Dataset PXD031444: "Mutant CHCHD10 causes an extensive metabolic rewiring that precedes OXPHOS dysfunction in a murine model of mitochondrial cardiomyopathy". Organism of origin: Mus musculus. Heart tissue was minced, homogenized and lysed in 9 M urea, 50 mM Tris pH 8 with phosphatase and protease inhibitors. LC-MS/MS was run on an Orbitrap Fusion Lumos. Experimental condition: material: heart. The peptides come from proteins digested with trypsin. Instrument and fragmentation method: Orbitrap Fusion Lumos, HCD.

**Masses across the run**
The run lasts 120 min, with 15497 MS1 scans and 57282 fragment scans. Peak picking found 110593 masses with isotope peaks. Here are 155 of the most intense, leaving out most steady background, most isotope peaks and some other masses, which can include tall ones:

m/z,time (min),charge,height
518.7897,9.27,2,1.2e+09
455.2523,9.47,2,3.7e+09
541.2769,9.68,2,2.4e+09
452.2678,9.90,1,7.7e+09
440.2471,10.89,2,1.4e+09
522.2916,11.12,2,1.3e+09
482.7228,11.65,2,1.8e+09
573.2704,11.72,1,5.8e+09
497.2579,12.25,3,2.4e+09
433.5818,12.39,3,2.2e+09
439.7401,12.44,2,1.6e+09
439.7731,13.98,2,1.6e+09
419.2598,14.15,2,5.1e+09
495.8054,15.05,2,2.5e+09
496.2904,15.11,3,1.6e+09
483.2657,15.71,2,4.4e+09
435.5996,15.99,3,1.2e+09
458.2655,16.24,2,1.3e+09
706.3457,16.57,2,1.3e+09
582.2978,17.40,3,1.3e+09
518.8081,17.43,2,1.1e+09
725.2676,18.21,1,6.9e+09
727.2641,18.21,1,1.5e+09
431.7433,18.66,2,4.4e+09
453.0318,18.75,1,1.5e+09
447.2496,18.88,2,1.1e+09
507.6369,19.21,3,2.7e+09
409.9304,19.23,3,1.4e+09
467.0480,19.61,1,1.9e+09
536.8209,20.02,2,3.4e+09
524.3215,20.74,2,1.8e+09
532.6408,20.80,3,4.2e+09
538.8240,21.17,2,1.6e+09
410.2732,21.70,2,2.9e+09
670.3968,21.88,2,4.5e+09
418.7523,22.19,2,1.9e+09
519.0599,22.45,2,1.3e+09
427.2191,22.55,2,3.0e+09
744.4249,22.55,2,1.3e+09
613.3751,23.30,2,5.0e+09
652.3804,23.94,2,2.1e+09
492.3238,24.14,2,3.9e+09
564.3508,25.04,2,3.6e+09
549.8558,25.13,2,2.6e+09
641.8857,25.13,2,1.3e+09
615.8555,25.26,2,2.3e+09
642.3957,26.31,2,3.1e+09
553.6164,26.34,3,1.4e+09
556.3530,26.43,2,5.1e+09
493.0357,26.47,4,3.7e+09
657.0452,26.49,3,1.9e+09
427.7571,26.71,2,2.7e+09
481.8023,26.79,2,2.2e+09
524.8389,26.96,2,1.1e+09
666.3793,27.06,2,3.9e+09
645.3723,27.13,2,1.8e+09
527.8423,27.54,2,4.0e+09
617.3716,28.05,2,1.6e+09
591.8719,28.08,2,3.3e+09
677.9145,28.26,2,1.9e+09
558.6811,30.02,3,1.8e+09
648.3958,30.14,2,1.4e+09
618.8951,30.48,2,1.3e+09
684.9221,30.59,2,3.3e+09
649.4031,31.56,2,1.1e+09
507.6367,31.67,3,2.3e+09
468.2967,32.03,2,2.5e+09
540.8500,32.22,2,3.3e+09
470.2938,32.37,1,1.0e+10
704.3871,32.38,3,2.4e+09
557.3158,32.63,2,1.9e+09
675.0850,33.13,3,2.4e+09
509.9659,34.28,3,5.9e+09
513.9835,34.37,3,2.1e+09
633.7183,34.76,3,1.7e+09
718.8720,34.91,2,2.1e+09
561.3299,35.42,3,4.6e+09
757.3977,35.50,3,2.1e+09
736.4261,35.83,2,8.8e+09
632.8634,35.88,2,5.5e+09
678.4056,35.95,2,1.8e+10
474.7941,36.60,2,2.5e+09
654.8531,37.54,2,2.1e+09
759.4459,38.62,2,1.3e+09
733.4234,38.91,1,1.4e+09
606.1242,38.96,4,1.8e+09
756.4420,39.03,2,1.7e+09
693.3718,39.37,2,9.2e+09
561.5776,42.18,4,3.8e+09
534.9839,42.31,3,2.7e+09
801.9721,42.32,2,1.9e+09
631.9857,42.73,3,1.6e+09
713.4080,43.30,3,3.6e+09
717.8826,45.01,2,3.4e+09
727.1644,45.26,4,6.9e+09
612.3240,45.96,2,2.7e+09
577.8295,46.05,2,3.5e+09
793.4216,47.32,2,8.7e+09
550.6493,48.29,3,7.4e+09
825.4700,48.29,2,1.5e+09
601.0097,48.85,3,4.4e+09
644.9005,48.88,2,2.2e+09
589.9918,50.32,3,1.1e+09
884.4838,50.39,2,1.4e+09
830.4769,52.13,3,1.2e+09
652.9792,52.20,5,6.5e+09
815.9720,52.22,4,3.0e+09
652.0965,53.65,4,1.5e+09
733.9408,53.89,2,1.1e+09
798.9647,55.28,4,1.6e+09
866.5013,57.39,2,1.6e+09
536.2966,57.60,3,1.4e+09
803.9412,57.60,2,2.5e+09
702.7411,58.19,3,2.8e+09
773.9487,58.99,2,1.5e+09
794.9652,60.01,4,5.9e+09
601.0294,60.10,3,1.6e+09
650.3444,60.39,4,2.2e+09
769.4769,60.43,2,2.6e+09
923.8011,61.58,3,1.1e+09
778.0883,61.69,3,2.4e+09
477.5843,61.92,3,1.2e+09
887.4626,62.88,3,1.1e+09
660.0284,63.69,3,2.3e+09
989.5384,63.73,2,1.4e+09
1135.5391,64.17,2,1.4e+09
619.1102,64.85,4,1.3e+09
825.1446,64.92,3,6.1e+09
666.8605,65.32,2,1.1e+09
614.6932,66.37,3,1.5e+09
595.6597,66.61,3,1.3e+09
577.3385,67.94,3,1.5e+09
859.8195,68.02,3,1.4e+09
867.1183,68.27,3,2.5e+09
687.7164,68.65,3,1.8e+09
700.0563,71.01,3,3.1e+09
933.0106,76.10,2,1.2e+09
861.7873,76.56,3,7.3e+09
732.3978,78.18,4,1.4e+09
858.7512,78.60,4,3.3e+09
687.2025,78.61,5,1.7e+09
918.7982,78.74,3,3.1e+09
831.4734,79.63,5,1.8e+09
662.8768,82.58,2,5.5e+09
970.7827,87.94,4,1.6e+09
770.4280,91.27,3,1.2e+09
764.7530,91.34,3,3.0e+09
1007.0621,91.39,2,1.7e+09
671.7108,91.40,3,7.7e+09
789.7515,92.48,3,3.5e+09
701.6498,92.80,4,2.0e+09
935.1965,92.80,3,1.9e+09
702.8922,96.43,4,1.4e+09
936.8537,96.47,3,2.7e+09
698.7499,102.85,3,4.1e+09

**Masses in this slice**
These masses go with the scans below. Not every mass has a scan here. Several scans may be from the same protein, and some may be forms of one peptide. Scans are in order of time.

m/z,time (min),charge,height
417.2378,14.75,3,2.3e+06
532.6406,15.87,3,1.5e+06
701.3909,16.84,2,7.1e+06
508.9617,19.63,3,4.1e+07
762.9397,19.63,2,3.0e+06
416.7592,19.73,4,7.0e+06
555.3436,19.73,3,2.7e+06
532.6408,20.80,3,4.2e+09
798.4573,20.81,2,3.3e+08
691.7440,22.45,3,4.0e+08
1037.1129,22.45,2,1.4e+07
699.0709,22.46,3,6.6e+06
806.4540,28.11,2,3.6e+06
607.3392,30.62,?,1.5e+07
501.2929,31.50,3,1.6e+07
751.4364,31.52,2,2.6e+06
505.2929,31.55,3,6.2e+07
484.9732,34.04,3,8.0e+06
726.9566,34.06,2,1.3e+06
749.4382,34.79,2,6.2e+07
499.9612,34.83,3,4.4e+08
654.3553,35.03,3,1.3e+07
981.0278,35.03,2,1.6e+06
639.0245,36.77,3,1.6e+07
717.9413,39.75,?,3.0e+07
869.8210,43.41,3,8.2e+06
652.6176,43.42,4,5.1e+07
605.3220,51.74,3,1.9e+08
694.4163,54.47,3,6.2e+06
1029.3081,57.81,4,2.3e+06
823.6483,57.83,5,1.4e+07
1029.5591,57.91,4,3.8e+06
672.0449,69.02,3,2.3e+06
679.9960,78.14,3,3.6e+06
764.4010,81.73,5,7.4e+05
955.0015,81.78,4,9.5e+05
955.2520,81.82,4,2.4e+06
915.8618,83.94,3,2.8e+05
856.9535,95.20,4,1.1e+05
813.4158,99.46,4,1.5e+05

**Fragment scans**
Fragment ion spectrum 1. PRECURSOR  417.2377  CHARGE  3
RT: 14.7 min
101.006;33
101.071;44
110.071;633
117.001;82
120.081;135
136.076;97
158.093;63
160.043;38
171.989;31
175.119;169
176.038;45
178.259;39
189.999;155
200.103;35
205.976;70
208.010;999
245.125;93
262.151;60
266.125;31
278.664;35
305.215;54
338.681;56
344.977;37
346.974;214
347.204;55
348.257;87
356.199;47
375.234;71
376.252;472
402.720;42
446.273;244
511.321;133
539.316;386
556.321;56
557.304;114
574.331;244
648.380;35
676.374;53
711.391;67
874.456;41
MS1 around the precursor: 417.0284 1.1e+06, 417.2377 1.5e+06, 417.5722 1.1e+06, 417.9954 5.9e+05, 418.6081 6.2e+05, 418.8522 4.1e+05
Interpretation: (+304.21)-AYHQALSR
Reliability: 0.99
Source protein: Perilipin-2 (Plin2, P43883)
Annotated peaks: 101.071 (Imm-Q) | 110.071 (Imm-H) | 136.076 (Imm-Y) | 158.093 (y1-NH3) | 175.119 (y1) | 200.103 (int QA) | 245.125 (y2-NH3) | 262.151 (y2) | 266.125 (int HQ) | 278.664 (y5-H2O++) | 305.215 (whole tag) | 348.257 (a1) | 356.199 (y6++) | 375.234 (y3) | 376.252 (b1) | 402.720 (b4++) | 446.273 (y4) | 511.321 (a2) | 539.316 (b2) | 556.321 (y5-H2O) | 557.304 (y5-NH3) | 574.331 (y5) | 648.380 (a3) | 676.374 (b3) | 711.391 (y6) | 874.456 (y7)

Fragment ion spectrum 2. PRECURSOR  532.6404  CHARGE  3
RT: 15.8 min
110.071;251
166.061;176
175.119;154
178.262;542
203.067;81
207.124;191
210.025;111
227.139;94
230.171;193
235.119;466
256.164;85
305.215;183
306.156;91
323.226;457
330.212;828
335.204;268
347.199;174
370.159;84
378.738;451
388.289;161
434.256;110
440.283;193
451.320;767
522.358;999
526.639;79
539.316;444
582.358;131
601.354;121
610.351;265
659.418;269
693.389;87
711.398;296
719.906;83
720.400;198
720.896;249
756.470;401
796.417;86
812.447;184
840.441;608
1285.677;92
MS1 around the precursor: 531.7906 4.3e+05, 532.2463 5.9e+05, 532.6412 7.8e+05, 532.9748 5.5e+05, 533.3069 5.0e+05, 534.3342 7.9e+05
Interpretation: (+304.21)-AYATEPHAK(+304.21)
Reliability: 0.99
Source protein: Troponin I, cardiac muscle (Tnni3, P48787)
Annotated peaks: 110.071 (Imm-H) | 207.124 (int PH-CO) | 235.119 (int PH) | 305.215 (whole tag) | 306.156 (int PHA) | 330.212 (y3++) | 378.738 (y4++) | 434.256 (y5-H2O++) | 451.320 (y1) | 522.358 (y2) | 526.639 (prec-H2O+++) | 539.316 (b2) | 582.358 (a3) | 610.351 (b3) | 659.418 (y3) | 693.389 (b4-H2O) | 711.398 (b4) | 756.470 (y4) | 812.447 (a5) | 840.441 (b5)

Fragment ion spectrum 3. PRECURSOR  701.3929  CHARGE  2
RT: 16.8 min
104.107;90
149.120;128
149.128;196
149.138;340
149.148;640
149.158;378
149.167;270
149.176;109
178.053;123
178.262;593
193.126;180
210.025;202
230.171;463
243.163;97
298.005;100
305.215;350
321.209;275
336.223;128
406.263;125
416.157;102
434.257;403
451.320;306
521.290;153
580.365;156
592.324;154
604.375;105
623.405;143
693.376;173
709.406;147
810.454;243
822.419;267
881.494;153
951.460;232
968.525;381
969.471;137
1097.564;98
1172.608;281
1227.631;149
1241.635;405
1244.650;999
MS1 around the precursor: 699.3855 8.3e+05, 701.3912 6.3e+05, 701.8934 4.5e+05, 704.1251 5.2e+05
Interpretation: (+304.21)-ESATEEK(+304.21)
Reliability: 0.99
Source protein: Dynactin subunit 2 (Dctn2, Q99KJ8)
Annotated peaks: 305.215 (whole tag) | 406.263 (a1) | 434.257 (b1) | 451.320 (y1) | 521.290 (b2) | 580.365 (y2) | 592.324 (b3) | 693.376 (b4) | 709.406 (y3) | 810.454 (y4) | 822.419 (b5) | 881.494 (y5) | 951.460 (b6) | 968.525 (y6)

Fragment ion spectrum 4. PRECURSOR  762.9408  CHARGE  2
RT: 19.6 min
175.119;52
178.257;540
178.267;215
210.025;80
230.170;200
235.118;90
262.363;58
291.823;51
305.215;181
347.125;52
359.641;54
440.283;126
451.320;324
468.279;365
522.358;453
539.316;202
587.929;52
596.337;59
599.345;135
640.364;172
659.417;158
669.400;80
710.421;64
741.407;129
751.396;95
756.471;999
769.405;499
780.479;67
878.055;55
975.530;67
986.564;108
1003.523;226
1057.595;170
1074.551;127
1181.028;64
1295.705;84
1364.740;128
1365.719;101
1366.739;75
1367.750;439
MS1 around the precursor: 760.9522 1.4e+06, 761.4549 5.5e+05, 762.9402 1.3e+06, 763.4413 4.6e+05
Compared with scan 2, the neutral mass is about 71.03 Da lighter. The peaks in common include scan 2's y1, y2, y3 and y4. Moved by the same mass: scan 2's b2 to 468.279 (b1 here), b3 to 539.316 (b2 here), b4 to 640.364 (b3 here), b5 to 769.405 (b4 here).
Interpretation: (+304.21)-YATEPHAK(+304.21)
Reliability: 0.99
Source protein: Troponin I, cardiac muscle (Tnni3, P48787)
Annotated peaks: 235.118 (int PH) | 305.215 (whole tag) | 440.283 (a1) | 451.320 (y1) | 468.279 (b1) | 522.358 (y2) | 539.316 (b2) | 640.364 (b3) | 659.417 (y3) | 741.407 (a4) | 751.396 (b4-H2O) | 756.471 (y4) | 769.405 (b4) | 975.530 (a6) | 986.564 (y6) | 1003.523 (b6) | 1057.595 (y7) | 1074.551 (b7)

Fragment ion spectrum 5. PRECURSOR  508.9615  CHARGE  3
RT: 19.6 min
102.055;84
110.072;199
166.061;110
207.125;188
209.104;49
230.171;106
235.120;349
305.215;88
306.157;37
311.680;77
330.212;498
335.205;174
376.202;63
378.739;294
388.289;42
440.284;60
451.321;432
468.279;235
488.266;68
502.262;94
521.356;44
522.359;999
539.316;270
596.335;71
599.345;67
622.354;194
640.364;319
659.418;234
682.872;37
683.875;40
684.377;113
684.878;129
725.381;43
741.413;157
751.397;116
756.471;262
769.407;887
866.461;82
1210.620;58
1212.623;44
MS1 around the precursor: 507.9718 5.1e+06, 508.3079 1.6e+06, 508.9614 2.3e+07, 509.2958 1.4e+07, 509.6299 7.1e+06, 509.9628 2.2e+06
Same neutral mass as scan 4, at another charge and at about the same time. The peaks in common include scan 4's b1, b2, b3, b4, y1, y2, y3 and y4.
Interpretation: (+304.21)-YATEPHAK(+304.21)
Reliability: 0.99
Source protein: Troponin I, cardiac muscle (Tnni3, P48787)
Annotated peaks: 102.055 (Imm-E) | 110.072 (Imm-H) | 207.125 (int PH-CO) | 209.104 (int HA) | 235.120 (int PH) | 305.215 (whole tag) | 306.157 (int PHA) | 330.212 (y3++) | 378.739 (y4++) | 440.284 (a1) | 451.321 (y1) | 468.279 (b1) | 502.262 (b6++) | 522.359 (y2) | 539.316 (b2) | 622.354 (b3-H2O) | 640.364 (b3) | 659.418 (y3) | 741.413 (a4) | 751.397 (b4-H2O) | 756.471 (y4) | 769.407 (b4) | 866.461 (b5)

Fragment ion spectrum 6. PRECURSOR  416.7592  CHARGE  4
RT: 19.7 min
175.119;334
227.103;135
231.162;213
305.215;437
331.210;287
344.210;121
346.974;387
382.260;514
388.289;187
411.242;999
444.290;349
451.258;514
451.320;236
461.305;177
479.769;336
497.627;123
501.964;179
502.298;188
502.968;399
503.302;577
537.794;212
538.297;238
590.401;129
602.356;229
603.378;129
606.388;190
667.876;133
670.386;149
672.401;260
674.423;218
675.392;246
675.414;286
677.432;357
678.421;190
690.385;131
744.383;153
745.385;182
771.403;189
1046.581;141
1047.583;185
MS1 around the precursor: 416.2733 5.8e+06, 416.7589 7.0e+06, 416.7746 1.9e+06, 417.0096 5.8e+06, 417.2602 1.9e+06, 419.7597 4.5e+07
Interpretation: (+304.21)-RPEVDGVRK(+304.21)
Reliability: 0.99
Source protein: Putative hydrolase DDAH2 (Ddah2, Q99LD8)
Annotated peaks: 231.162 (b1++) | 305.215 (whole tag) | 344.210 (b3++) | 382.260 (y4++) | 451.258 (b5++) | 451.320 (y1) | 479.769 (b6++) | 590.401 (y2-NH3) | 602.356 (y8++) | 670.386 (b3-NH3)

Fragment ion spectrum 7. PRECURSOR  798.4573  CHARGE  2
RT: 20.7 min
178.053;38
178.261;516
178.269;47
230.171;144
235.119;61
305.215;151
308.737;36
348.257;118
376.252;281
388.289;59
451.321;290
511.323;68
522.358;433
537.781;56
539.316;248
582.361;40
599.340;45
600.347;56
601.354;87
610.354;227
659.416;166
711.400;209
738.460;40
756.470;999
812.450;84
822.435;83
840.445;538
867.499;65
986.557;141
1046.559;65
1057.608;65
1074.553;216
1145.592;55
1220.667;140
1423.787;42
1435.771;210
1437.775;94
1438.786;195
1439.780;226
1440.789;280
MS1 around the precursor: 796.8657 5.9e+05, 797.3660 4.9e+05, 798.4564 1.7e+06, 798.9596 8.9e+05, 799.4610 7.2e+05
The same neutral mass as scan 2, in a different charge state, but 5 min later. Shared peaks include scan 2's b2, b3, b4, b5, y1, y2, y3 and y4.
Interpretation: (+304.21)-AYATEPHAK(+304.21)
Reliability: 0.99
Source protein: Troponin I, cardiac muscle (Tnni3, P48787)
Annotated peaks: 235.119 (int PH) | 305.215 (whole tag) | 348.257 (a1) | 376.252 (b1) | 451.321 (y1) | 511.323 (a2) | 522.358 (y2) | 537.781 (b7++) | 539.316 (b2) | 582.361 (a3) | 610.354 (b3) | 659.416 (y3) | 711.400 (b4) | 738.460 (y4-H2O) | 756.470 (y4) | 812.450 (a5) | 822.435 (b5-H2O) | 840.445 (b5) | 867.499 (y5-H2O) | 986.557 (y6) | 1046.559 (a7) | 1074.553 (b7) | 1145.592 (b8) | 1220.667 (y8)

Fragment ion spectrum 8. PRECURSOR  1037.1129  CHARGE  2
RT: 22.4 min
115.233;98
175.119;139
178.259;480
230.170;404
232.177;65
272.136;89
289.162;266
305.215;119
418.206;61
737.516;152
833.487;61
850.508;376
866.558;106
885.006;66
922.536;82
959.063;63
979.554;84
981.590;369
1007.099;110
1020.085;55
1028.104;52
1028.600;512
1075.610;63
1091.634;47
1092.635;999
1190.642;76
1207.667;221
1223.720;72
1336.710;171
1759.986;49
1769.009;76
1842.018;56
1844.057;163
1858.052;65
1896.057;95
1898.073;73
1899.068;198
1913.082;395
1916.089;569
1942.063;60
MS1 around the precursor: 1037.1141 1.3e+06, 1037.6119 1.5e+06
Interpretation: (+304.21)-K(+304.21)EDIEK(+304.21)ENR
Reliability: 0.99
Source protein: Troponin I, cardiac muscle (Tnni3, P48787)
Annotated peaks: 175.119 (y1) | 272.136 (y2-NH3) | 289.162 (y2) | 305.215 (whole tag) | 418.206 (y3) | 737.516 (b1) | 833.487 (y4-NH3) | 850.508 (y4) | 866.558 (b2) | 979.554 (y5) | 981.590 (b3) | 1028.104 (prec-H2O++) | 1028.600 (prec-NH3++) | 1075.610 (y6-NH3) | 1092.635 (y6) | 1190.642 (y7-NH3) | 1207.667 (y7) | 1223.720 (b5) | 1336.710 (y8)

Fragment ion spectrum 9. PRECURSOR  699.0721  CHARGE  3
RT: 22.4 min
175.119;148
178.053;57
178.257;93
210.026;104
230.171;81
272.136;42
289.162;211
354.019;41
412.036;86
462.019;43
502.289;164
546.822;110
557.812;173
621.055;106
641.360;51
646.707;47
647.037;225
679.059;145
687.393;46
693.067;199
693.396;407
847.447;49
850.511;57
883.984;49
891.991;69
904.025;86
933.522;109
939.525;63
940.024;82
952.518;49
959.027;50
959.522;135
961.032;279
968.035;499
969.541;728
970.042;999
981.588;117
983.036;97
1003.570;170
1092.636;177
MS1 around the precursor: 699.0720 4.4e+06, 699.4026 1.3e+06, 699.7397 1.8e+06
Against scan 8, the neutral mass is about 21.98 Da heavier. Recurring here: that scan's y1, y2, y4 and y6. Shifted by that mass: scan 8's b3 to 1003.570.
Interpretation: (+304.21)-K(+304.21)EDIEK(+304.21)ENR with a sodium ion in place of a proton (+21.982 Da) (unlocalised)
Reliability: 0.90
Source protein: Troponin I, cardiac muscle (Tnni3, P48787)
Annotated peaks: 175.119 (y1) | 272.136 (y2-NH3) | 289.162 (y2) | 502.289 (b3++) | 546.822 (y6++) | 693.067 (prec-H2O+++) | 693.396 (prec-NH3+++) | 850.511 (y4) | 904.025 (b7++) | 1003.570 (b3) | 1092.636 (y6)

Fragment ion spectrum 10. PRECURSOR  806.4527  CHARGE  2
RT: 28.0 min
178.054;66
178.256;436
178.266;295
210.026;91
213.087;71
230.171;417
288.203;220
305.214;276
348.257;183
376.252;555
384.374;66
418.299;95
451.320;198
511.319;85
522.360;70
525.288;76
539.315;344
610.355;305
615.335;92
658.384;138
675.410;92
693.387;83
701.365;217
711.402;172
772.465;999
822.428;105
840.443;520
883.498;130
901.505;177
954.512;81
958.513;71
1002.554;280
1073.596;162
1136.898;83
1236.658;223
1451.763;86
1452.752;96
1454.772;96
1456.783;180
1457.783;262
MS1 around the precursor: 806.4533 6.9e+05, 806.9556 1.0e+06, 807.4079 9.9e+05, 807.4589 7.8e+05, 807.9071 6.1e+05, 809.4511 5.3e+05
Compared with scan 7, this peptide measures about 15.99 Da heavier. Recurring here: scan 7's b1, b2, b3, b4, b5, y1 and y2. Moved by the same mass: scan 7's y3 to 675.410, y4 to 772.465, y6 to 1002.554, y8 to 1236.658.
Interpretation: (+304.21)-AYATEPH(+15.99)AK(+304.21)
Reliability: 0.75
Source protein: Troponin I, cardiac muscle (Tnni3, P48787), if the peptide is right
Annotated peaks: 305.214 (whole tag) | 348.257 (a1) | 376.252 (b1) | 451.320 (y1) | 511.319 (a2) | 522.360 (y2) | 539.315 (b2) | 610.355 (b3) | 658.384 (y3-NH3) | 675.410 (y3) | 693.387 (b4-H2O) | 711.402 (b4) | 772.465 (y4) | 822.428 (b5-H2O) | 840.443 (b5) | 883.498 (y5-H2O) | 901.505 (y5) | 1002.554 (y6) | 1073.596 (y7) | 1236.658 (y8)

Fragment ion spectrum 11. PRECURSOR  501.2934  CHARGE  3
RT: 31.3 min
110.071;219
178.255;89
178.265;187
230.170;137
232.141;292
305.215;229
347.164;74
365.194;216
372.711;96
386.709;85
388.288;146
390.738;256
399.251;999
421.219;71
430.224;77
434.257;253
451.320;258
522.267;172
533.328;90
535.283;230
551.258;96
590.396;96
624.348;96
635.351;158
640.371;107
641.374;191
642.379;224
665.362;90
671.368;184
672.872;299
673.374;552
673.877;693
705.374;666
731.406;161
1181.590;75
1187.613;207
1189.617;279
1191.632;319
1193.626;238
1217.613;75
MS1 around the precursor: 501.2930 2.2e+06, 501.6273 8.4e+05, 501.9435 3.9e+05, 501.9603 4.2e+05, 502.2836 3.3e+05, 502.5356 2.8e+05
Interpretation: (+304.21)-EVGDW(+3.99)RK(+304.21)
Reliability: 0.90
Source protein: Troponin I, cardiac muscle (Tnni3, P48787) (or a close relative)
Annotated peaks: 305.215 (whole tag) | 390.738 (y3-NH3++) | 399.251 (y3++) | 434.257 (b1) | 451.320 (y1) | 533.328 (b2) | 590.396 (y2-NH3) | 705.374 (b4)

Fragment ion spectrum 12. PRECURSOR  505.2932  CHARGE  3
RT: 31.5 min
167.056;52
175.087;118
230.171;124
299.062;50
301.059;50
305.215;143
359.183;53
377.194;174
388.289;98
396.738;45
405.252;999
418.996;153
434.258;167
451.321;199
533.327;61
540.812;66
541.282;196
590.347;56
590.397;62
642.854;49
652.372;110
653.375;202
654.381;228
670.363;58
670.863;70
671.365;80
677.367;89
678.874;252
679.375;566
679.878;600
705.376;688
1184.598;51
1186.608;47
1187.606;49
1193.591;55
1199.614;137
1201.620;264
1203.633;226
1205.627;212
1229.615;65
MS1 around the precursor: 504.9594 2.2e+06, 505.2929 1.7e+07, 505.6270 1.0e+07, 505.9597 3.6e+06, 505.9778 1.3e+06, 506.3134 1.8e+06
Compared with scan 11, the neutral mass is about 12.00 Da heavier. Shared peaks include that scan's b1, b2, b4 and y1. Shifted by that mass, divided by the ion's charge: that scan's y3++ to 405.252.
Interpretation: (+304.21)-EVGDW(+15.99)RK(+304.21)
Reliability: 0.75
Source protein: Troponin I, cardiac muscle (Tnni3, P48787) (or a close relative), if the peptide is right
Annotated peaks: 305.215 (whole tag) | 396.738 (y3-NH3++) | 405.252 (y3++) | 434.258 (b1) | 451.321 (y1) | 533.327 (b2) | 540.812 (y6++) | 590.347 (b3) | 590.397 (y2-NH3) | 705.376 (b4)

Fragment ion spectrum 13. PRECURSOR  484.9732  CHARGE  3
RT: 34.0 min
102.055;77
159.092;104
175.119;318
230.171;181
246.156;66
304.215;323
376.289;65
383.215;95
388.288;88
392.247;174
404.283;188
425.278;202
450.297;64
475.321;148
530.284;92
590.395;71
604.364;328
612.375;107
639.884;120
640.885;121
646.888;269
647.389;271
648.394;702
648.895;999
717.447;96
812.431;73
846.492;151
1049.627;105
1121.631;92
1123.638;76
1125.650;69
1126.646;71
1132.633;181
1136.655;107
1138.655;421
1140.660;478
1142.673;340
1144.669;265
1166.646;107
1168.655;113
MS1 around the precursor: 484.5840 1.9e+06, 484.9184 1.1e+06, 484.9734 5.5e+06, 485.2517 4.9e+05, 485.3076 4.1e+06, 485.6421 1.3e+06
Interpretation: (+304.21)-VAELEK(+304.21)R
Reliability: 0.99
Source protein: Dynactin subunit 2 (Dctn2, Q99KJ8)
Annotated peaks: 102.055 (Imm-E) | 175.119 (y1) | 304.215 (y2++) | 376.289 (a1) | 404.283 (b1) | 425.278 (y4++) | 475.321 (b2) | 590.395 (y2-NH3) | 604.364 (b3) | 717.447 (b4) | 846.492 (b5) | 1049.627 (y6)

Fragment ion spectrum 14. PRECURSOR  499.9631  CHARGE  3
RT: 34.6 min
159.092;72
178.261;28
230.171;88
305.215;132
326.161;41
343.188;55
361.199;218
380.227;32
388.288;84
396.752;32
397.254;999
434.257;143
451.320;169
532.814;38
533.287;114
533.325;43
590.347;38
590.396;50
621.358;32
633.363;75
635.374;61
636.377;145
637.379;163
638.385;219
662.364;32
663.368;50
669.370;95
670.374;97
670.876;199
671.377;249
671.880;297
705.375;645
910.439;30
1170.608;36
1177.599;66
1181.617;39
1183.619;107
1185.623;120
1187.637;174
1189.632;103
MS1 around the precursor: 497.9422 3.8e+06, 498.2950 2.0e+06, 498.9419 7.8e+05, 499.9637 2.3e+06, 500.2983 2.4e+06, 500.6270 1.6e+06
Compared with scan 11, this peptide measures about 3.99 Da lighter. The peaks in common include scan 11's b1, b2, b4 and y1. Shifted by that mass, divided by the ion's charge: that scan's y3++ to 397.254.
Interpretation: (+304.21)-EVGDWRK(+304.21)
Reliability: 0.95
Source protein: Troponin I, cardiac muscle (Tnni3, P48787) (or a close relative)
Annotated peaks: 159.092 (Imm-W) | 305.215 (whole tag) | 343.188 (int WR) | 397.254 (y3++) | 434.257 (b1) | 451.320 (y1) | 532.814 (y6++) | 533.325 (b2) | 590.347 (b3) | 590.396 (y2-NH3) | 705.375 (b4)

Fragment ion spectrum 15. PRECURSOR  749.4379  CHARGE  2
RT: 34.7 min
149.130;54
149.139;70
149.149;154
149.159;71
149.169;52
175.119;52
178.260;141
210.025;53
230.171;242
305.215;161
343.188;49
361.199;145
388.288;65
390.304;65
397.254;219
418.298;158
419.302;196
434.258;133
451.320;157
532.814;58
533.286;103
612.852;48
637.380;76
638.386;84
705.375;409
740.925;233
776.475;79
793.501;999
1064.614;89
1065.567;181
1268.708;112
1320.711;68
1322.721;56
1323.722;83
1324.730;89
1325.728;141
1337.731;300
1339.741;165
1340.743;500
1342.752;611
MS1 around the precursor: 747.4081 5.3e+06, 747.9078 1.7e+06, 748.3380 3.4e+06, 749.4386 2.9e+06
Same neutral mass as scan 14, in a different charge state and at about the same time. Shared peaks include scan 14's b1, b4, y1 and y6++.
Interpretation: (+304.21)-EVGDWRK(+304.21)
Reliability: 0.80
Source protein: Troponin I, cardiac muscle (Tnni3, P48787) (or a close relative), if the peptide is right
Annotated peaks: 305.215 (whole tag) | 434.258 (b1) | 451.320 (y1) | 532.814 (y6++) | 705.375 (b4) | 740.925 (prec-NH3++) | 776.475 (y3-NH3) | 793.501 (y3) | 1064.614 (y6)

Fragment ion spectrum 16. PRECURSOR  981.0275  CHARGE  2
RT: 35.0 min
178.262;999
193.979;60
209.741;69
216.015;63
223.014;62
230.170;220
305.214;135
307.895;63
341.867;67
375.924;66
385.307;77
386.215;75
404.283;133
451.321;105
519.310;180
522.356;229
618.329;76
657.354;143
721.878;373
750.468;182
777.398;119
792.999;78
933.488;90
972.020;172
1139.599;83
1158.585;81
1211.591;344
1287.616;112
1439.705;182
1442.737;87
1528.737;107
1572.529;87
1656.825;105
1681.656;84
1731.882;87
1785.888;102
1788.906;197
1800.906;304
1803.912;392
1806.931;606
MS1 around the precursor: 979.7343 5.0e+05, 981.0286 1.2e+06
Interpretation: (+304.21)-VDEERYDVEAK(+304.21)
Reliability: 0.99
Source protein: Troponin I, cardiac muscle (Tnni3, P48787)
Annotated peaks: 305.214 (whole tag) | 404.283 (b1) | 451.321 (y1) | 519.310 (b2) | 522.356 (y2) | 657.354 (y8++) | 721.878 (y9++) | 750.468 (y4) | 777.398 (b4) | 933.488 (b5) | 972.020 (prec-H2O++) | 1211.591 (b7) | 1439.705 (b9) | 1442.737 (y9)

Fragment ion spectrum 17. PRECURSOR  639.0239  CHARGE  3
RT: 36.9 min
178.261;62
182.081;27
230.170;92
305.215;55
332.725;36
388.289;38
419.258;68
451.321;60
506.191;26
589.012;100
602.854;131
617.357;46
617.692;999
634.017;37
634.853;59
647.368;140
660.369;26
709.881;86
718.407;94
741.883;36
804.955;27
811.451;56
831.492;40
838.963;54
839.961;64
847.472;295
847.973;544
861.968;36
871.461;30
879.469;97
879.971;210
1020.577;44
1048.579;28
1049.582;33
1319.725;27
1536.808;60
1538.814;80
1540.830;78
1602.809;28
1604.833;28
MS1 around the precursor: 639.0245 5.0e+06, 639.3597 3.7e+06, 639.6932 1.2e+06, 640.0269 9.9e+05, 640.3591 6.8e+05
Interpretation: (+304.21)-NIDALSGM(+15.99)EGRK(+304.21)
Reliability: 0.90
Source protein: Troponin I, cardiac muscle (Tnni3, P48787)
Annotated peaks: 305.215 (whole tag) | 332.725 (y3++) | 419.258 (b1) | 451.321 (y1) | 602.854 (y9-CH4SO++) | 617.692 (prec-CH4SO+++) | 634.853 (y9++) | 647.368 (b3) | 718.407 (b4) | 831.492 (b5) | 1020.577 (y7-CH4SO) | 1319.725 (y10-CH4SO)

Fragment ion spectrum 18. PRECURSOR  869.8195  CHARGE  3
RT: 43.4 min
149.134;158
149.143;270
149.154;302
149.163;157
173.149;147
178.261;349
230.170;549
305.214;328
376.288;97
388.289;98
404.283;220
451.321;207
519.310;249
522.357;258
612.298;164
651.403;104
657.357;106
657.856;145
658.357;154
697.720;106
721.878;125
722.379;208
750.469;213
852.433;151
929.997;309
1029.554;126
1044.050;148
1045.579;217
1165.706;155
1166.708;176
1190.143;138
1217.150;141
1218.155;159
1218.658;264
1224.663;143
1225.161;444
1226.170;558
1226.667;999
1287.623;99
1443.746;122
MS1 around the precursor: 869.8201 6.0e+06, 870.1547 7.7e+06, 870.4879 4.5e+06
Compared with scan 16, the neutral mass is about 646.40 Da heavier. Recurring here: scan 16's b1, b2, y1, y2, y4, y8++ and y9++.
Interpretation: (+304.21)-VDK(+304.21)VDEERYDVEAK(+304.21)
Reliability: 0.99
Source protein: Troponin I, cardiac muscle (Tnni3, P48787)
Annotated peaks: 305.214 (whole tag) | 376.288 (a1) | 404.283 (b1) | 451.321 (y1) | 519.310 (b2) | 522.357 (y2) | 651.403 (y3) | 657.357 (y8++) | 657.856 (y8++ isotope) | 658.357 (y8++ 2nd isotope) | 721.878 (y9++) | 722.379 (y9++ isotope) | 750.469 (y4) | 1165.706 (b5) | 1166.708 (b5 isotope)

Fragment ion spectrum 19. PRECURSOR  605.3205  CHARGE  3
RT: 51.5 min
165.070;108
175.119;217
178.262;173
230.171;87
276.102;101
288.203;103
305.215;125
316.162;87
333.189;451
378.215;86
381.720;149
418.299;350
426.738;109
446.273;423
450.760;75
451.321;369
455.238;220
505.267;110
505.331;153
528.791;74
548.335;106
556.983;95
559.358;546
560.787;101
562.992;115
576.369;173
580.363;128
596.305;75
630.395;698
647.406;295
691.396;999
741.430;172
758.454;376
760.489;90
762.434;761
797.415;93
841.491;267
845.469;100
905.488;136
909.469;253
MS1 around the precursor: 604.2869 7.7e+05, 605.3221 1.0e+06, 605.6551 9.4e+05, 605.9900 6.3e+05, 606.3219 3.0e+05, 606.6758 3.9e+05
Interpretation: (+304.21)-ISADAM(+15.99)M(+15.99)QALLGTR
Reliability: 0.99
Source protein: Troponin I, cardiac muscle (Tnni3, P48787)
Annotated peaks: 175.119 (y1) | 276.102 (int M(+15.99)Q) | 305.215 (whole tag) | 316.162 (y3-NH3) | 333.189 (y3) | 418.299 (b1) | 446.273 (y4) | 505.331 (b2) | 559.358 (y5) | 576.369 (b3) | 630.395 (y6) | 691.396 (b4) | 741.430 (y7-NH3) | 758.454 (y7) | 762.434 (b5) | 841.491 (y8-CH4SO) | 845.469 (b6-CH4SO) | 905.488 (y8) | 909.469 (b6)
Probably co-isolated: (+304.21)-VGSVLQEGC(+57.02)EK(+304.21), 3+, precursor 605.34. Ions: 451.321 (y1) | 548.335 (b3) | 580.363 (y2) | 647.406 (b4) | 760.489 (b5) | 797.415 (y4)

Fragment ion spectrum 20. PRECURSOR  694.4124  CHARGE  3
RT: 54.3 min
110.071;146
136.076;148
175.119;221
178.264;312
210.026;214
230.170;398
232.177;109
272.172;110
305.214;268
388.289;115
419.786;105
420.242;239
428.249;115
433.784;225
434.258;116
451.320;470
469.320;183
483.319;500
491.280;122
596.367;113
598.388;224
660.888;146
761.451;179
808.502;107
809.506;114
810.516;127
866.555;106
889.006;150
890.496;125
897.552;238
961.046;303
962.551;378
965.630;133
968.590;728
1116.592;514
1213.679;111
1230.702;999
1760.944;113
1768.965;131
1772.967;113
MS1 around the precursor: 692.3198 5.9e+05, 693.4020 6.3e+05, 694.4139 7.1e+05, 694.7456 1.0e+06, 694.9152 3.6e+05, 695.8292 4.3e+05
Interpretation: (+304.21)-EK(+304.21)VPEEYFK(+304.21)
Reliability: 0.99
Source protein: Cyclin-Y-like protein 1 (Ccnyl1, D3YUJ3)
Annotated peaks: 136.076 (Imm-Y) | 305.214 (whole tag) | 433.784 (b2++) | 434.258 (b1) | 451.320 (y1) | 483.319 (b3++) | 596.367 (b5++) | 598.388 (y2) | 660.888 (b6++) | 761.451 (y3) | 866.555 (b2) | 890.496 (y4) | 965.630 (b3) | 1116.592 (y6)

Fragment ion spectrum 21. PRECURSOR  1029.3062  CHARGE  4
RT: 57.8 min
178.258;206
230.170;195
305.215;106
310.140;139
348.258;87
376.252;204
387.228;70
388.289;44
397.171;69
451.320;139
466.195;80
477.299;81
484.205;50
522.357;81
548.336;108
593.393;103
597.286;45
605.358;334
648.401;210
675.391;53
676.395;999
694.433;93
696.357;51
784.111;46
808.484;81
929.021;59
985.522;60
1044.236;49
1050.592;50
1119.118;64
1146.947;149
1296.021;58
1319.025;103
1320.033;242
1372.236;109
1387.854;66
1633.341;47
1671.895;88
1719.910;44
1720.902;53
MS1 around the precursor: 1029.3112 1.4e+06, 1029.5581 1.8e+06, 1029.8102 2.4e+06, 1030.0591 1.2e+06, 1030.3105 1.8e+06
Interpretation: (+304.21)-ATAGAPPDSSLVTYELHSRPEQDK(+304.21)FSQAAK(+304.21)
Reliability: 0.99
Source protein: Dynactin subunit 2 (Dctn2, Q99KJ8)
Annotated peaks: 305.215 (whole tag) | 310.140 (int PPD) | 348.258 (a1) | 376.252 (b1) | 397.171 (int PPDS) | 451.320 (y1) | 477.299 (b2) | 484.205 (int PPDSS) | 522.357 (y2) | 548.336 (b3) | 593.393 (y3) | 597.286 (int PPDSSL) | 605.358 (b4) | 648.401 (a5) | 676.395 (b5) | 694.433 (y7++) | 784.111 (y15+++) | 808.484 (y5) | 929.021 (y11++) | 985.522 (b8) | 1050.592 (y13++) | 1119.118 (y14++) | 1146.947 (y25+++) | 1372.236 (y18++) | 1387.854 (y7) | 1719.910 (y25++)

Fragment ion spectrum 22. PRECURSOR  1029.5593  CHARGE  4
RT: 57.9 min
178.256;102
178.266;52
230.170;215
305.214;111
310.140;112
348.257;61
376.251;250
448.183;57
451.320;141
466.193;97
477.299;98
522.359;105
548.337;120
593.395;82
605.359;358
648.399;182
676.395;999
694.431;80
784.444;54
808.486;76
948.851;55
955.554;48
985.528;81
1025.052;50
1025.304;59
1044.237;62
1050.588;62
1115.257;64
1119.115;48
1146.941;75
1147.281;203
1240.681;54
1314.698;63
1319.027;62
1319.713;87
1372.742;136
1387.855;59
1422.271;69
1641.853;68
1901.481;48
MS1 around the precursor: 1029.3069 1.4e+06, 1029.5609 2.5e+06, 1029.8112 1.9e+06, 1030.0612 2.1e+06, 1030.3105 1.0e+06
Interpretation: (+304.21)-ATAGAPPDSSLVTYELHSRPEQDK(+304.21)FSQAAK(+304.21) isolated at M+1
Reliability: 0.90
Source protein: Dynactin subunit 2 (Dctn2, Q99KJ8)
Annotated peaks: 305.214 (whole tag) | 310.140 (int PPD) | 348.257 (a1) | 376.251 (b1) | 451.320 (y1) | 477.299 (b2) | 522.359 (y2) | 548.337 (b3) | 593.395 (y3) | 605.359 (b4) | 648.399 (a5) | 676.395 (b5) | 694.431 (y7++) | 808.486 (y5) | 955.554 (y6) | 985.528 (b8) | 1025.052 (prec-NH3++++) | 1025.304 (prec-NH3++++ isotope) | 1050.588 (y13++) | 1119.115 (y14++) | 1146.941 (y25+++) | 1147.281 (y25+++ isotope) | 1387.855 (y7)

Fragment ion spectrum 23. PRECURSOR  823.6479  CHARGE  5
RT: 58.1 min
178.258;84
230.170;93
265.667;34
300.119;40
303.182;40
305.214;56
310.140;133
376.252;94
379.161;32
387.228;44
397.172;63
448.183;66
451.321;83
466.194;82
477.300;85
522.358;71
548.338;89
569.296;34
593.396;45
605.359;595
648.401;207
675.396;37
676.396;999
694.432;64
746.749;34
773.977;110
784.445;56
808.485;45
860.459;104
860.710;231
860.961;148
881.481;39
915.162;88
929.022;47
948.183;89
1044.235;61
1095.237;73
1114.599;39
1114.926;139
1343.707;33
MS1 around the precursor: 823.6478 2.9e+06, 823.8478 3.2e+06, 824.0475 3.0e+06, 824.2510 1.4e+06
Same neutral mass as scan 21, at another charge and at about the same time. Recurring here: scan 21's b4, b5, y1, y2, y3, y5, y7++ and y11++.
Interpretation: (+304.21)-ATAGAPPDSSLVTYELHSRPEQDK(+304.21)FSQAAK(+304.21)
Reliability: 0.99
Source protein: Dynactin subunit 2 (Dctn2, Q99KJ8)
Annotated peaks: 300.119 (int PDS) | 305.214 (whole tag) | 310.140 (int PPD) | 376.252 (b1) | 397.172 (int PPDS) | 451.321 (y1) | 477.300 (b2) | 522.358 (y2) | 548.338 (b3) | 593.396 (y3) | 605.359 (b4) | 648.401 (a5) | 676.396 (b5) | 694.432 (y7++) | 808.485 (y5) | 881.481 (y17+++) | 915.162 (y18+++) | 929.022 (y11++) | 948.183 (y19+++) | 1114.599 (y24+++) | 1114.926 (y24+++ isotope)

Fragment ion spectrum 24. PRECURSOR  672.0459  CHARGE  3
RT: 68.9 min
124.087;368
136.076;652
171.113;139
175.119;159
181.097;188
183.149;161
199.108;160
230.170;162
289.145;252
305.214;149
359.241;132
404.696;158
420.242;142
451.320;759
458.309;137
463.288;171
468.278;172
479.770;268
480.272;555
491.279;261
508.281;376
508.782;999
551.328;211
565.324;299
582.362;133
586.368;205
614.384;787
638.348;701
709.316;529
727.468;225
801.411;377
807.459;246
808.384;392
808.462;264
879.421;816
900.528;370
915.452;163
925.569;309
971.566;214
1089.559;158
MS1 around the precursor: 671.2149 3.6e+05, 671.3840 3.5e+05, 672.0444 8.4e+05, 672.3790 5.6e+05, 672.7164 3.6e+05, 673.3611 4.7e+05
Interpretation: (+304.21)-DC(+57.02)EVAPLPTIYK(+304.21)
Reliability: 0.99
Source protein: Tripartite motif-containing protein 54 (Trim54, Q9ERP3)
Annotated peaks: 136.076 (Imm-Y) | 305.214 (whole tag) | 420.242 (b1) | 451.320 (y1) | 463.288 (y5++) | 614.384 (y2) | 709.316 (b3) | 727.468 (y3) | 808.384 (b4) | 879.421 (b5) | 925.569 (y5) | 1089.559 (b7)

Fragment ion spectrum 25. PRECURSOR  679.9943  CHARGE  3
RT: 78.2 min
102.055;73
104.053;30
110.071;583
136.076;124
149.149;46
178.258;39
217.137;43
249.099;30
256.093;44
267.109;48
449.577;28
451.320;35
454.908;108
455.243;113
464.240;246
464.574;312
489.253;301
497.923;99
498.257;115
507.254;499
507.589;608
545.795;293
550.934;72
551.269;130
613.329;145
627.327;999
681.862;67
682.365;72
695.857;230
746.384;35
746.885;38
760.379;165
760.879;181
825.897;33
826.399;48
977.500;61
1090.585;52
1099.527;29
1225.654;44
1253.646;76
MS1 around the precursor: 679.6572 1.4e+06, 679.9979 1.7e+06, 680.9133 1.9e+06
Interpretation: none found

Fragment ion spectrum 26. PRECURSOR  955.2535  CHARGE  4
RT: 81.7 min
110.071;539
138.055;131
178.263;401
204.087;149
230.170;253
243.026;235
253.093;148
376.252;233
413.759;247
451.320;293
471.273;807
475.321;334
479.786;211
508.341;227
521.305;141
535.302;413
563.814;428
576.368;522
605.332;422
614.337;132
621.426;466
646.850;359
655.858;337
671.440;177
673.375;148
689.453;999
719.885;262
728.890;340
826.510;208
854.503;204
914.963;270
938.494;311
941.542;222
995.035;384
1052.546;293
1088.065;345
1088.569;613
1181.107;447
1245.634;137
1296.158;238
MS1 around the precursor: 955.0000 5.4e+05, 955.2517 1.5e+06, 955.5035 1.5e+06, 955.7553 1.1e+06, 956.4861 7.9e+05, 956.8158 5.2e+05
Interpretation: (+304.21)-AVTLHDQGTTQWADLSSQFYLREEDIGK(+304.21) isolated at M+1
Reliability: 0.99
Source protein: Ubiquitin-like modifier-activating enzyme 1 (Uba1, Q02053)
Annotated peaks: 110.071 (Imm-H) | 253.093 (int HD) | 376.252 (b1) | 413.759 (b5++) | 451.320 (y1) | 471.273 (b6++) | 475.321 (b2) | 508.341 (y2) | 535.302 (b7++) | 563.814 (b8++) | 576.368 (b3) | 605.332 (b9-H2O++) | 614.337 (b9++) | 621.426 (y3) | 655.858 (b10-H2O++) | 671.440 (b4-H2O) | 689.453 (b4) | 719.885 (b11-H2O++) | 728.890 (b11++) | 826.510 (b5) | 914.963 (b14++) | 938.494 (y13++) | 941.542 (b6) | 995.035 (y14++) | 1052.546 (y15++) | 1088.065 (y16++) | 1088.569 (y16++ isotope) | 1181.107 (y17++)

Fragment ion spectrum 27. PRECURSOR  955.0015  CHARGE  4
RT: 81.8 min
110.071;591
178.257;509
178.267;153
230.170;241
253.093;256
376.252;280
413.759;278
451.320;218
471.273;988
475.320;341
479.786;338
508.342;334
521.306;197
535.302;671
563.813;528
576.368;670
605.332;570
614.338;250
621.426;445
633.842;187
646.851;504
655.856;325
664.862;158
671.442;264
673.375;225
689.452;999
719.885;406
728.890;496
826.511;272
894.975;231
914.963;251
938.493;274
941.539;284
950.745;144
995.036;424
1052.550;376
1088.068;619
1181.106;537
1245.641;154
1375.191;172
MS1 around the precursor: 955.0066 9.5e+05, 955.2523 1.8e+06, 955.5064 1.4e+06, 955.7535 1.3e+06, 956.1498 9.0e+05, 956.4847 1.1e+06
Interpretation: (+304.21)-AVTLHDQGTTQWADLSSQFYLREEDIGK(+304.21)
Reliability: 0.99
Source protein: Ubiquitin-like modifier-activating enzyme 1 (Uba1, Q02053)
Annotated peaks: 110.071 (Imm-H) | 253.093 (int HD) | 376.252 (b1) | 413.759 (b5++) | 451.320 (y1) | 471.273 (b6++) | 475.320 (b2) | 508.342 (y2) | 535.302 (b7++) | 563.813 (b8++) | 576.368 (b3) | 605.332 (b9-H2O++) | 614.338 (b9++) | 621.426 (y3) | 655.856 (b10-H2O++) | 664.862 (b10++) | 671.442 (b4-H2O) | 689.452 (b4) | 719.885 (b11-H2O++) | 728.890 (b11++) | 826.511 (b5) | 894.975 (y12++) | 914.963 (b14++) | 938.493 (y13++) | 941.539 (b6) | 950.745 (prec-NH3++++) | 995.036 (y14++) | 1052.550 (y15++) | 1088.068 (y16++) | 1181.106 (y17++)

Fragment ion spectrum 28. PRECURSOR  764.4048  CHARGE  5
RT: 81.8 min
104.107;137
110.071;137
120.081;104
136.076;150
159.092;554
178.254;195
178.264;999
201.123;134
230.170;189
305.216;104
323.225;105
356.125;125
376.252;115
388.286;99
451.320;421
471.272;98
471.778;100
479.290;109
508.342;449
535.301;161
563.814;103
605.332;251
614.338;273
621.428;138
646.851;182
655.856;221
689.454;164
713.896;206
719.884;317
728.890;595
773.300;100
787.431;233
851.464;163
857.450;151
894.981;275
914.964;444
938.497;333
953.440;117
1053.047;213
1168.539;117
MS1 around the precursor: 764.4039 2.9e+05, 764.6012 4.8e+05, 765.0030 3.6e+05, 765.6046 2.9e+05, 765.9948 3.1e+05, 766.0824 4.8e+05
Interpretation: (+304.21)-AVTLHDQGTTQWADLSSQFYLREEDIGK(+304.21) isolated at M+1
Reliability: 0.99
Source protein: Ubiquitin-like modifier-activating enzyme 1 (Uba1, Q02053)
Annotated peaks: 110.071 (Imm-H) | 120.081 (Imm-F) | 136.076 (Imm-Y) | 159.092 (Imm-W) | 201.123 (int VT) | 305.216 (whole tag) | 376.252 (b1) | 451.320 (y1) | 471.272 (b6++) | 471.778 (b6++ isotope) | 508.342 (y2) | 535.301 (b7++) | 563.814 (b8++) | 605.332 (b9-H2O++) | 614.338 (b9++) | 621.428 (y3) | 655.856 (b10-H2O++) | 689.454 (b4) | 713.896 (y9++) | 719.884 (b11-H2O++) | 728.890 (b11++) | 787.431 (y10++) | 851.464 (y11++) | 857.450 (b13++) | 894.981 (y12++) | 914.964 (b14++) | 938.497 (y13++)

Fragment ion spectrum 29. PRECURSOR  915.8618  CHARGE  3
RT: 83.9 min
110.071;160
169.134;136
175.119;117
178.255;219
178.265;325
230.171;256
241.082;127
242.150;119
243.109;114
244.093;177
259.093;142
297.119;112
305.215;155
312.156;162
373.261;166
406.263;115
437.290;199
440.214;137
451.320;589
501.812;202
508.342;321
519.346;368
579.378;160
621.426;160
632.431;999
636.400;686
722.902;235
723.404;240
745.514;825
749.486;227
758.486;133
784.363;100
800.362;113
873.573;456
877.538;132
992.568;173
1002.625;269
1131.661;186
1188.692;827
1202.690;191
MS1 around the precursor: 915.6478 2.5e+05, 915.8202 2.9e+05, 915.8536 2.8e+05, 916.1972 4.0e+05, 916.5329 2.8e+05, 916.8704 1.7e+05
Interpretation: (+304.21)-TILLQEEANQIPVDQLGQK(+304.21)
Reliability: 0.99
Source protein: Ubiquitin carboxyl-terminal hydrolase 40 (Usp40, Q8BWR4)
Annotated peaks: 241.082 (int EE-H2O) | 242.150 (int LQ) | 243.109 (int NQ) | 244.093 (int DQ) | 259.093 (int EE) | 305.215 (whole tag) | 312.156 (int PVD) | 406.263 (b1) | 440.214 (int PVDQ) | 451.320 (y1) | 519.346 (b2) | 579.378 (y2) | 632.431 (b3) | 636.400 (y3) | 745.514 (b4) | 749.486 (y4) | 873.573 (b5) | 877.538 (y5) | 992.568 (y6) | 1002.625 (b6) | 1131.661 (b7) | 1188.692 (y8) | 1202.690 (b8)

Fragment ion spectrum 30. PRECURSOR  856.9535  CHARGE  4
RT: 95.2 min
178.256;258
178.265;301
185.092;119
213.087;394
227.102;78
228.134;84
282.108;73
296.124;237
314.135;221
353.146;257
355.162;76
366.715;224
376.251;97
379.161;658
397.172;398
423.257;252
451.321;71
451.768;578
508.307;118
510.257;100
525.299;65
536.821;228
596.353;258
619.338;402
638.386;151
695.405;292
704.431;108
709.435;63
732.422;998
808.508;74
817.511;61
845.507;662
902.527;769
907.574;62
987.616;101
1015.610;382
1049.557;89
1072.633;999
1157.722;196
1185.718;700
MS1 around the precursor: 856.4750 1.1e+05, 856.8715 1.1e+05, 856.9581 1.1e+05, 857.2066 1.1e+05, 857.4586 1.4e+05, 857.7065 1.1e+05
Interpretation: (+304.21)-ALQDLGLRIVEMGDENATLDGTDVLFTGR isolated at M+1
Reliability: 0.60
Source protein: Putative hydrolase DDAH2 (Ddah2, Q99LD8), if the peptide is right
Annotated peaks: 376.251 (b1) | 704.431 (a4) | 732.422 (b4) | 817.511 (a5) | 845.507 (b5) | 902.527 (b6) | 987.616 (a7) | 1015.610 (b7)

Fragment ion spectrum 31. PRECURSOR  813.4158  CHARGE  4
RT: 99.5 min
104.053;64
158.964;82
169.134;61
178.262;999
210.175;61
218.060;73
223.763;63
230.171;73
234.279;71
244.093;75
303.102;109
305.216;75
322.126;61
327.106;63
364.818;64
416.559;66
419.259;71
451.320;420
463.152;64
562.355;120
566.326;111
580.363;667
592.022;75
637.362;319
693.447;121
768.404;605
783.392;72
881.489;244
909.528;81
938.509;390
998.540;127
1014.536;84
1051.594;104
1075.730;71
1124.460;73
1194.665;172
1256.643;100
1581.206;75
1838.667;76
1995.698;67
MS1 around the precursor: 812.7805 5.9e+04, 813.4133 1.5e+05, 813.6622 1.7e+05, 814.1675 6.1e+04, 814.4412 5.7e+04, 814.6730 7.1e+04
Interpretation: (+304.21)-NFAMIGLGC(+57.02)GEGGEVVVTDMDTIEK(+304.21)
Reliability: 0.99
Source protein: Ubiquitin-like modifier-activating enzyme 1 (Uba1, Q02053)
Annotated peaks: 104.053 (Imm-M) | 218.060 (int GC(+57.02)) | 244.093 (int GEG) | 305.216 (whole tag) | 419.259 (b1) | 451.320 (y1) | 463.152 (int TDMD) | 562.355 (y2-H2O) | 566.326 (b2) | 580.363 (y2) | 637.362 (b3) | 693.447 (y3) | 768.404 (b4) | 881.489 (b5) | 909.528 (y5) | 938.509 (b6) | 1051.594 (b7) | 1256.643 (y8)

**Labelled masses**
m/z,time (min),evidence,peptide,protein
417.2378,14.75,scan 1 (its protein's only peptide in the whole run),(+304.21)-AYHQALSR,Plin2 (rests on one peptide)
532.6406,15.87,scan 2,(+304.21)-AYATEPHAK(+304.21),Tnni3
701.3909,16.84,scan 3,(+304.21)-ESATEEK(+304.21),Dctn2
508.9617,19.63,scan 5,(+304.21)-YATEPHAK(+304.21),Tnni3
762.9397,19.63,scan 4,(+304.21)-YATEPHAK(+304.21),Tnni3
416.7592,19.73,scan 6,(+304.21)-RPEVDGVRK(+304.21),Ddah2
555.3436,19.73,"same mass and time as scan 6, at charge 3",(+304.21)-RPEVDGVRK(+304.21),Ddah2
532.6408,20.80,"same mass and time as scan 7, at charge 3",(+304.21)-AYATEPHAK(+304.21),Tnni3
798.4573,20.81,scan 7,(+304.21)-AYATEPHAK(+304.21),Tnni3
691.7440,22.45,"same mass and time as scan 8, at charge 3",(+304.21)-K(+304.21)EDIEK(+304.21)ENR,Tnni3
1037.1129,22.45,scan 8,(+304.21)-K(+304.21)EDIEK(+304.21)ENR,Tnni3
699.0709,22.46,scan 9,(+304.21)-K(+304.21)EDIEK(+304.21)ENR with a sodium ion in place of a proton (+21.982 Da); the site is not settled,Tnni3
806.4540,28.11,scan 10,(+304.21)-AYATEPH(+15.99)AK(+304.21) (uncertain),"Tnni3, if the peptide is right"
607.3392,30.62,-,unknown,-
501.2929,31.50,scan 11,(+304.21)-EVGDW(+3.99)RK(+304.21),Tnni3 (or a close relative)
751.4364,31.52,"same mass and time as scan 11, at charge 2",(+304.21)-EVGDW(+3.99)RK(+304.21),Tnni3 (or a close relative)
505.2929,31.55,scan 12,(+304.21)-EVGDW(+15.99)RK(+304.21) (uncertain),"Tnni3 (or a close relative), if the peptide is right"
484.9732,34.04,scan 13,(+304.21)-VAELEK(+304.21)R,Dctn2
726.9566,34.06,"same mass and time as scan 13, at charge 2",(+304.21)-VAELEK(+304.21)R,Dctn2
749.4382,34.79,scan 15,(+304.21)-EVGDWRK(+304.21) (uncertain),"Tnni3 (or a close relative), if the peptide is right"
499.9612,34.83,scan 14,(+304.21)-EVGDWRK(+304.21),Tnni3 (or a close relative)
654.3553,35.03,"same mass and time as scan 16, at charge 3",(+304.21)-VDEERYDVEAK(+304.21),Tnni3
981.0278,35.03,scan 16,(+304.21)-VDEERYDVEAK(+304.21),Tnni3
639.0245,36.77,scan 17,(+304.21)-NIDALSGM(+15.99)EGRK(+304.21),Tnni3
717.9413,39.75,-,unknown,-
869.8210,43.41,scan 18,(+304.21)-VDK(+304.21)VDEERYDVEAK(+304.21),Tnni3
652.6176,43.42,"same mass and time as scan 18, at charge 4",(+304.21)-VDK(+304.21)VDEERYDVEAK(+304.21),Tnni3
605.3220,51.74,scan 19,(+304.21)-ISADAM(+15.99)M(+15.99)QALLGTR,Tnni3
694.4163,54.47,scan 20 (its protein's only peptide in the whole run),(+304.21)-EK(+304.21)VPEEYFK(+304.21),Ccnyl1 (rests on one peptide)
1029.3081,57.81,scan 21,(+304.21)-ATAGAPPDSSLVTYELHSRPEQDK(+304.21)FSQAAK(+304.21),Dctn2
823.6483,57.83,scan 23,(+304.21)-ATAGAPPDSSLVTYELHSRPEQDK(+304.21)FSQAAK(+304.21),Dctn2
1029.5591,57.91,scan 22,(+304.21)-ATAGAPPDSSLVTYELHSRPEQDK(+304.21)FSQAAK(+304.21) isolated at M+1,Dctn2
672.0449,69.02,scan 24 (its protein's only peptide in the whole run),(+304.21)-DC(+57.02)EVAPLPTIYK(+304.21),Trim54 (rests on one peptide)
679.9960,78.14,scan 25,unknown,-
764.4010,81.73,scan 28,(+304.21)-AVTLHDQGTTQWADLSSQFYLREEDIGK(+304.21) isolated at M+1,Uba1
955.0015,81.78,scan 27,(+304.21)-AVTLHDQGTTQWADLSSQFYLREEDIGK(+304.21),Uba1
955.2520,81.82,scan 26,(+304.21)-AVTLHDQGTTQWADLSSQFYLREEDIGK(+304.21) isolated at M+1,Uba1
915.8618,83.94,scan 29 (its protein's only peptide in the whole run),(+304.21)-TILLQEEANQIPVDQLGQK(+304.21),Usp40 (rests on one peptide)
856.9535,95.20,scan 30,(+304.21)-ALQDLGLRIVEMGDENATLDGTDVLFTGR isolated at M+1 (uncertain),"Ddah2, if the peptide is right"
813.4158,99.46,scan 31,(+304.21)-NFAMIGLGC(+57.02)GEGGEVVVTDMDTIEK(+304.21),Uba1

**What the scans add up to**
- Scans 2, 4, 5, 7, 8, 9, 11, 14, 16, 17, 18 and 19: 8 peptides of Troponin I, cardiac muscle (Tnni3, P48787). These scans cover residues 29-37, 105-118, 150-163 and 179-206 of its 211 residues. 1 of the peptides could also come from a close relative. Scans 10, 12 and 15 may belong here too.
- Scans 3, 13, 21, 22 and 23: 3 peptides of Dynactin subunit 2 (Dctn2, Q99KJ8). These scans cover residues 126-132 and 195-231 of its 402 residues.
- Scans 26, 27, 28 and 31: 2 peptides of Ubiquitin-like modifier-activating enzyme 1 (Uba1, Q02053). These scans cover residues 98-125 and 486-510 of its 1058 residues.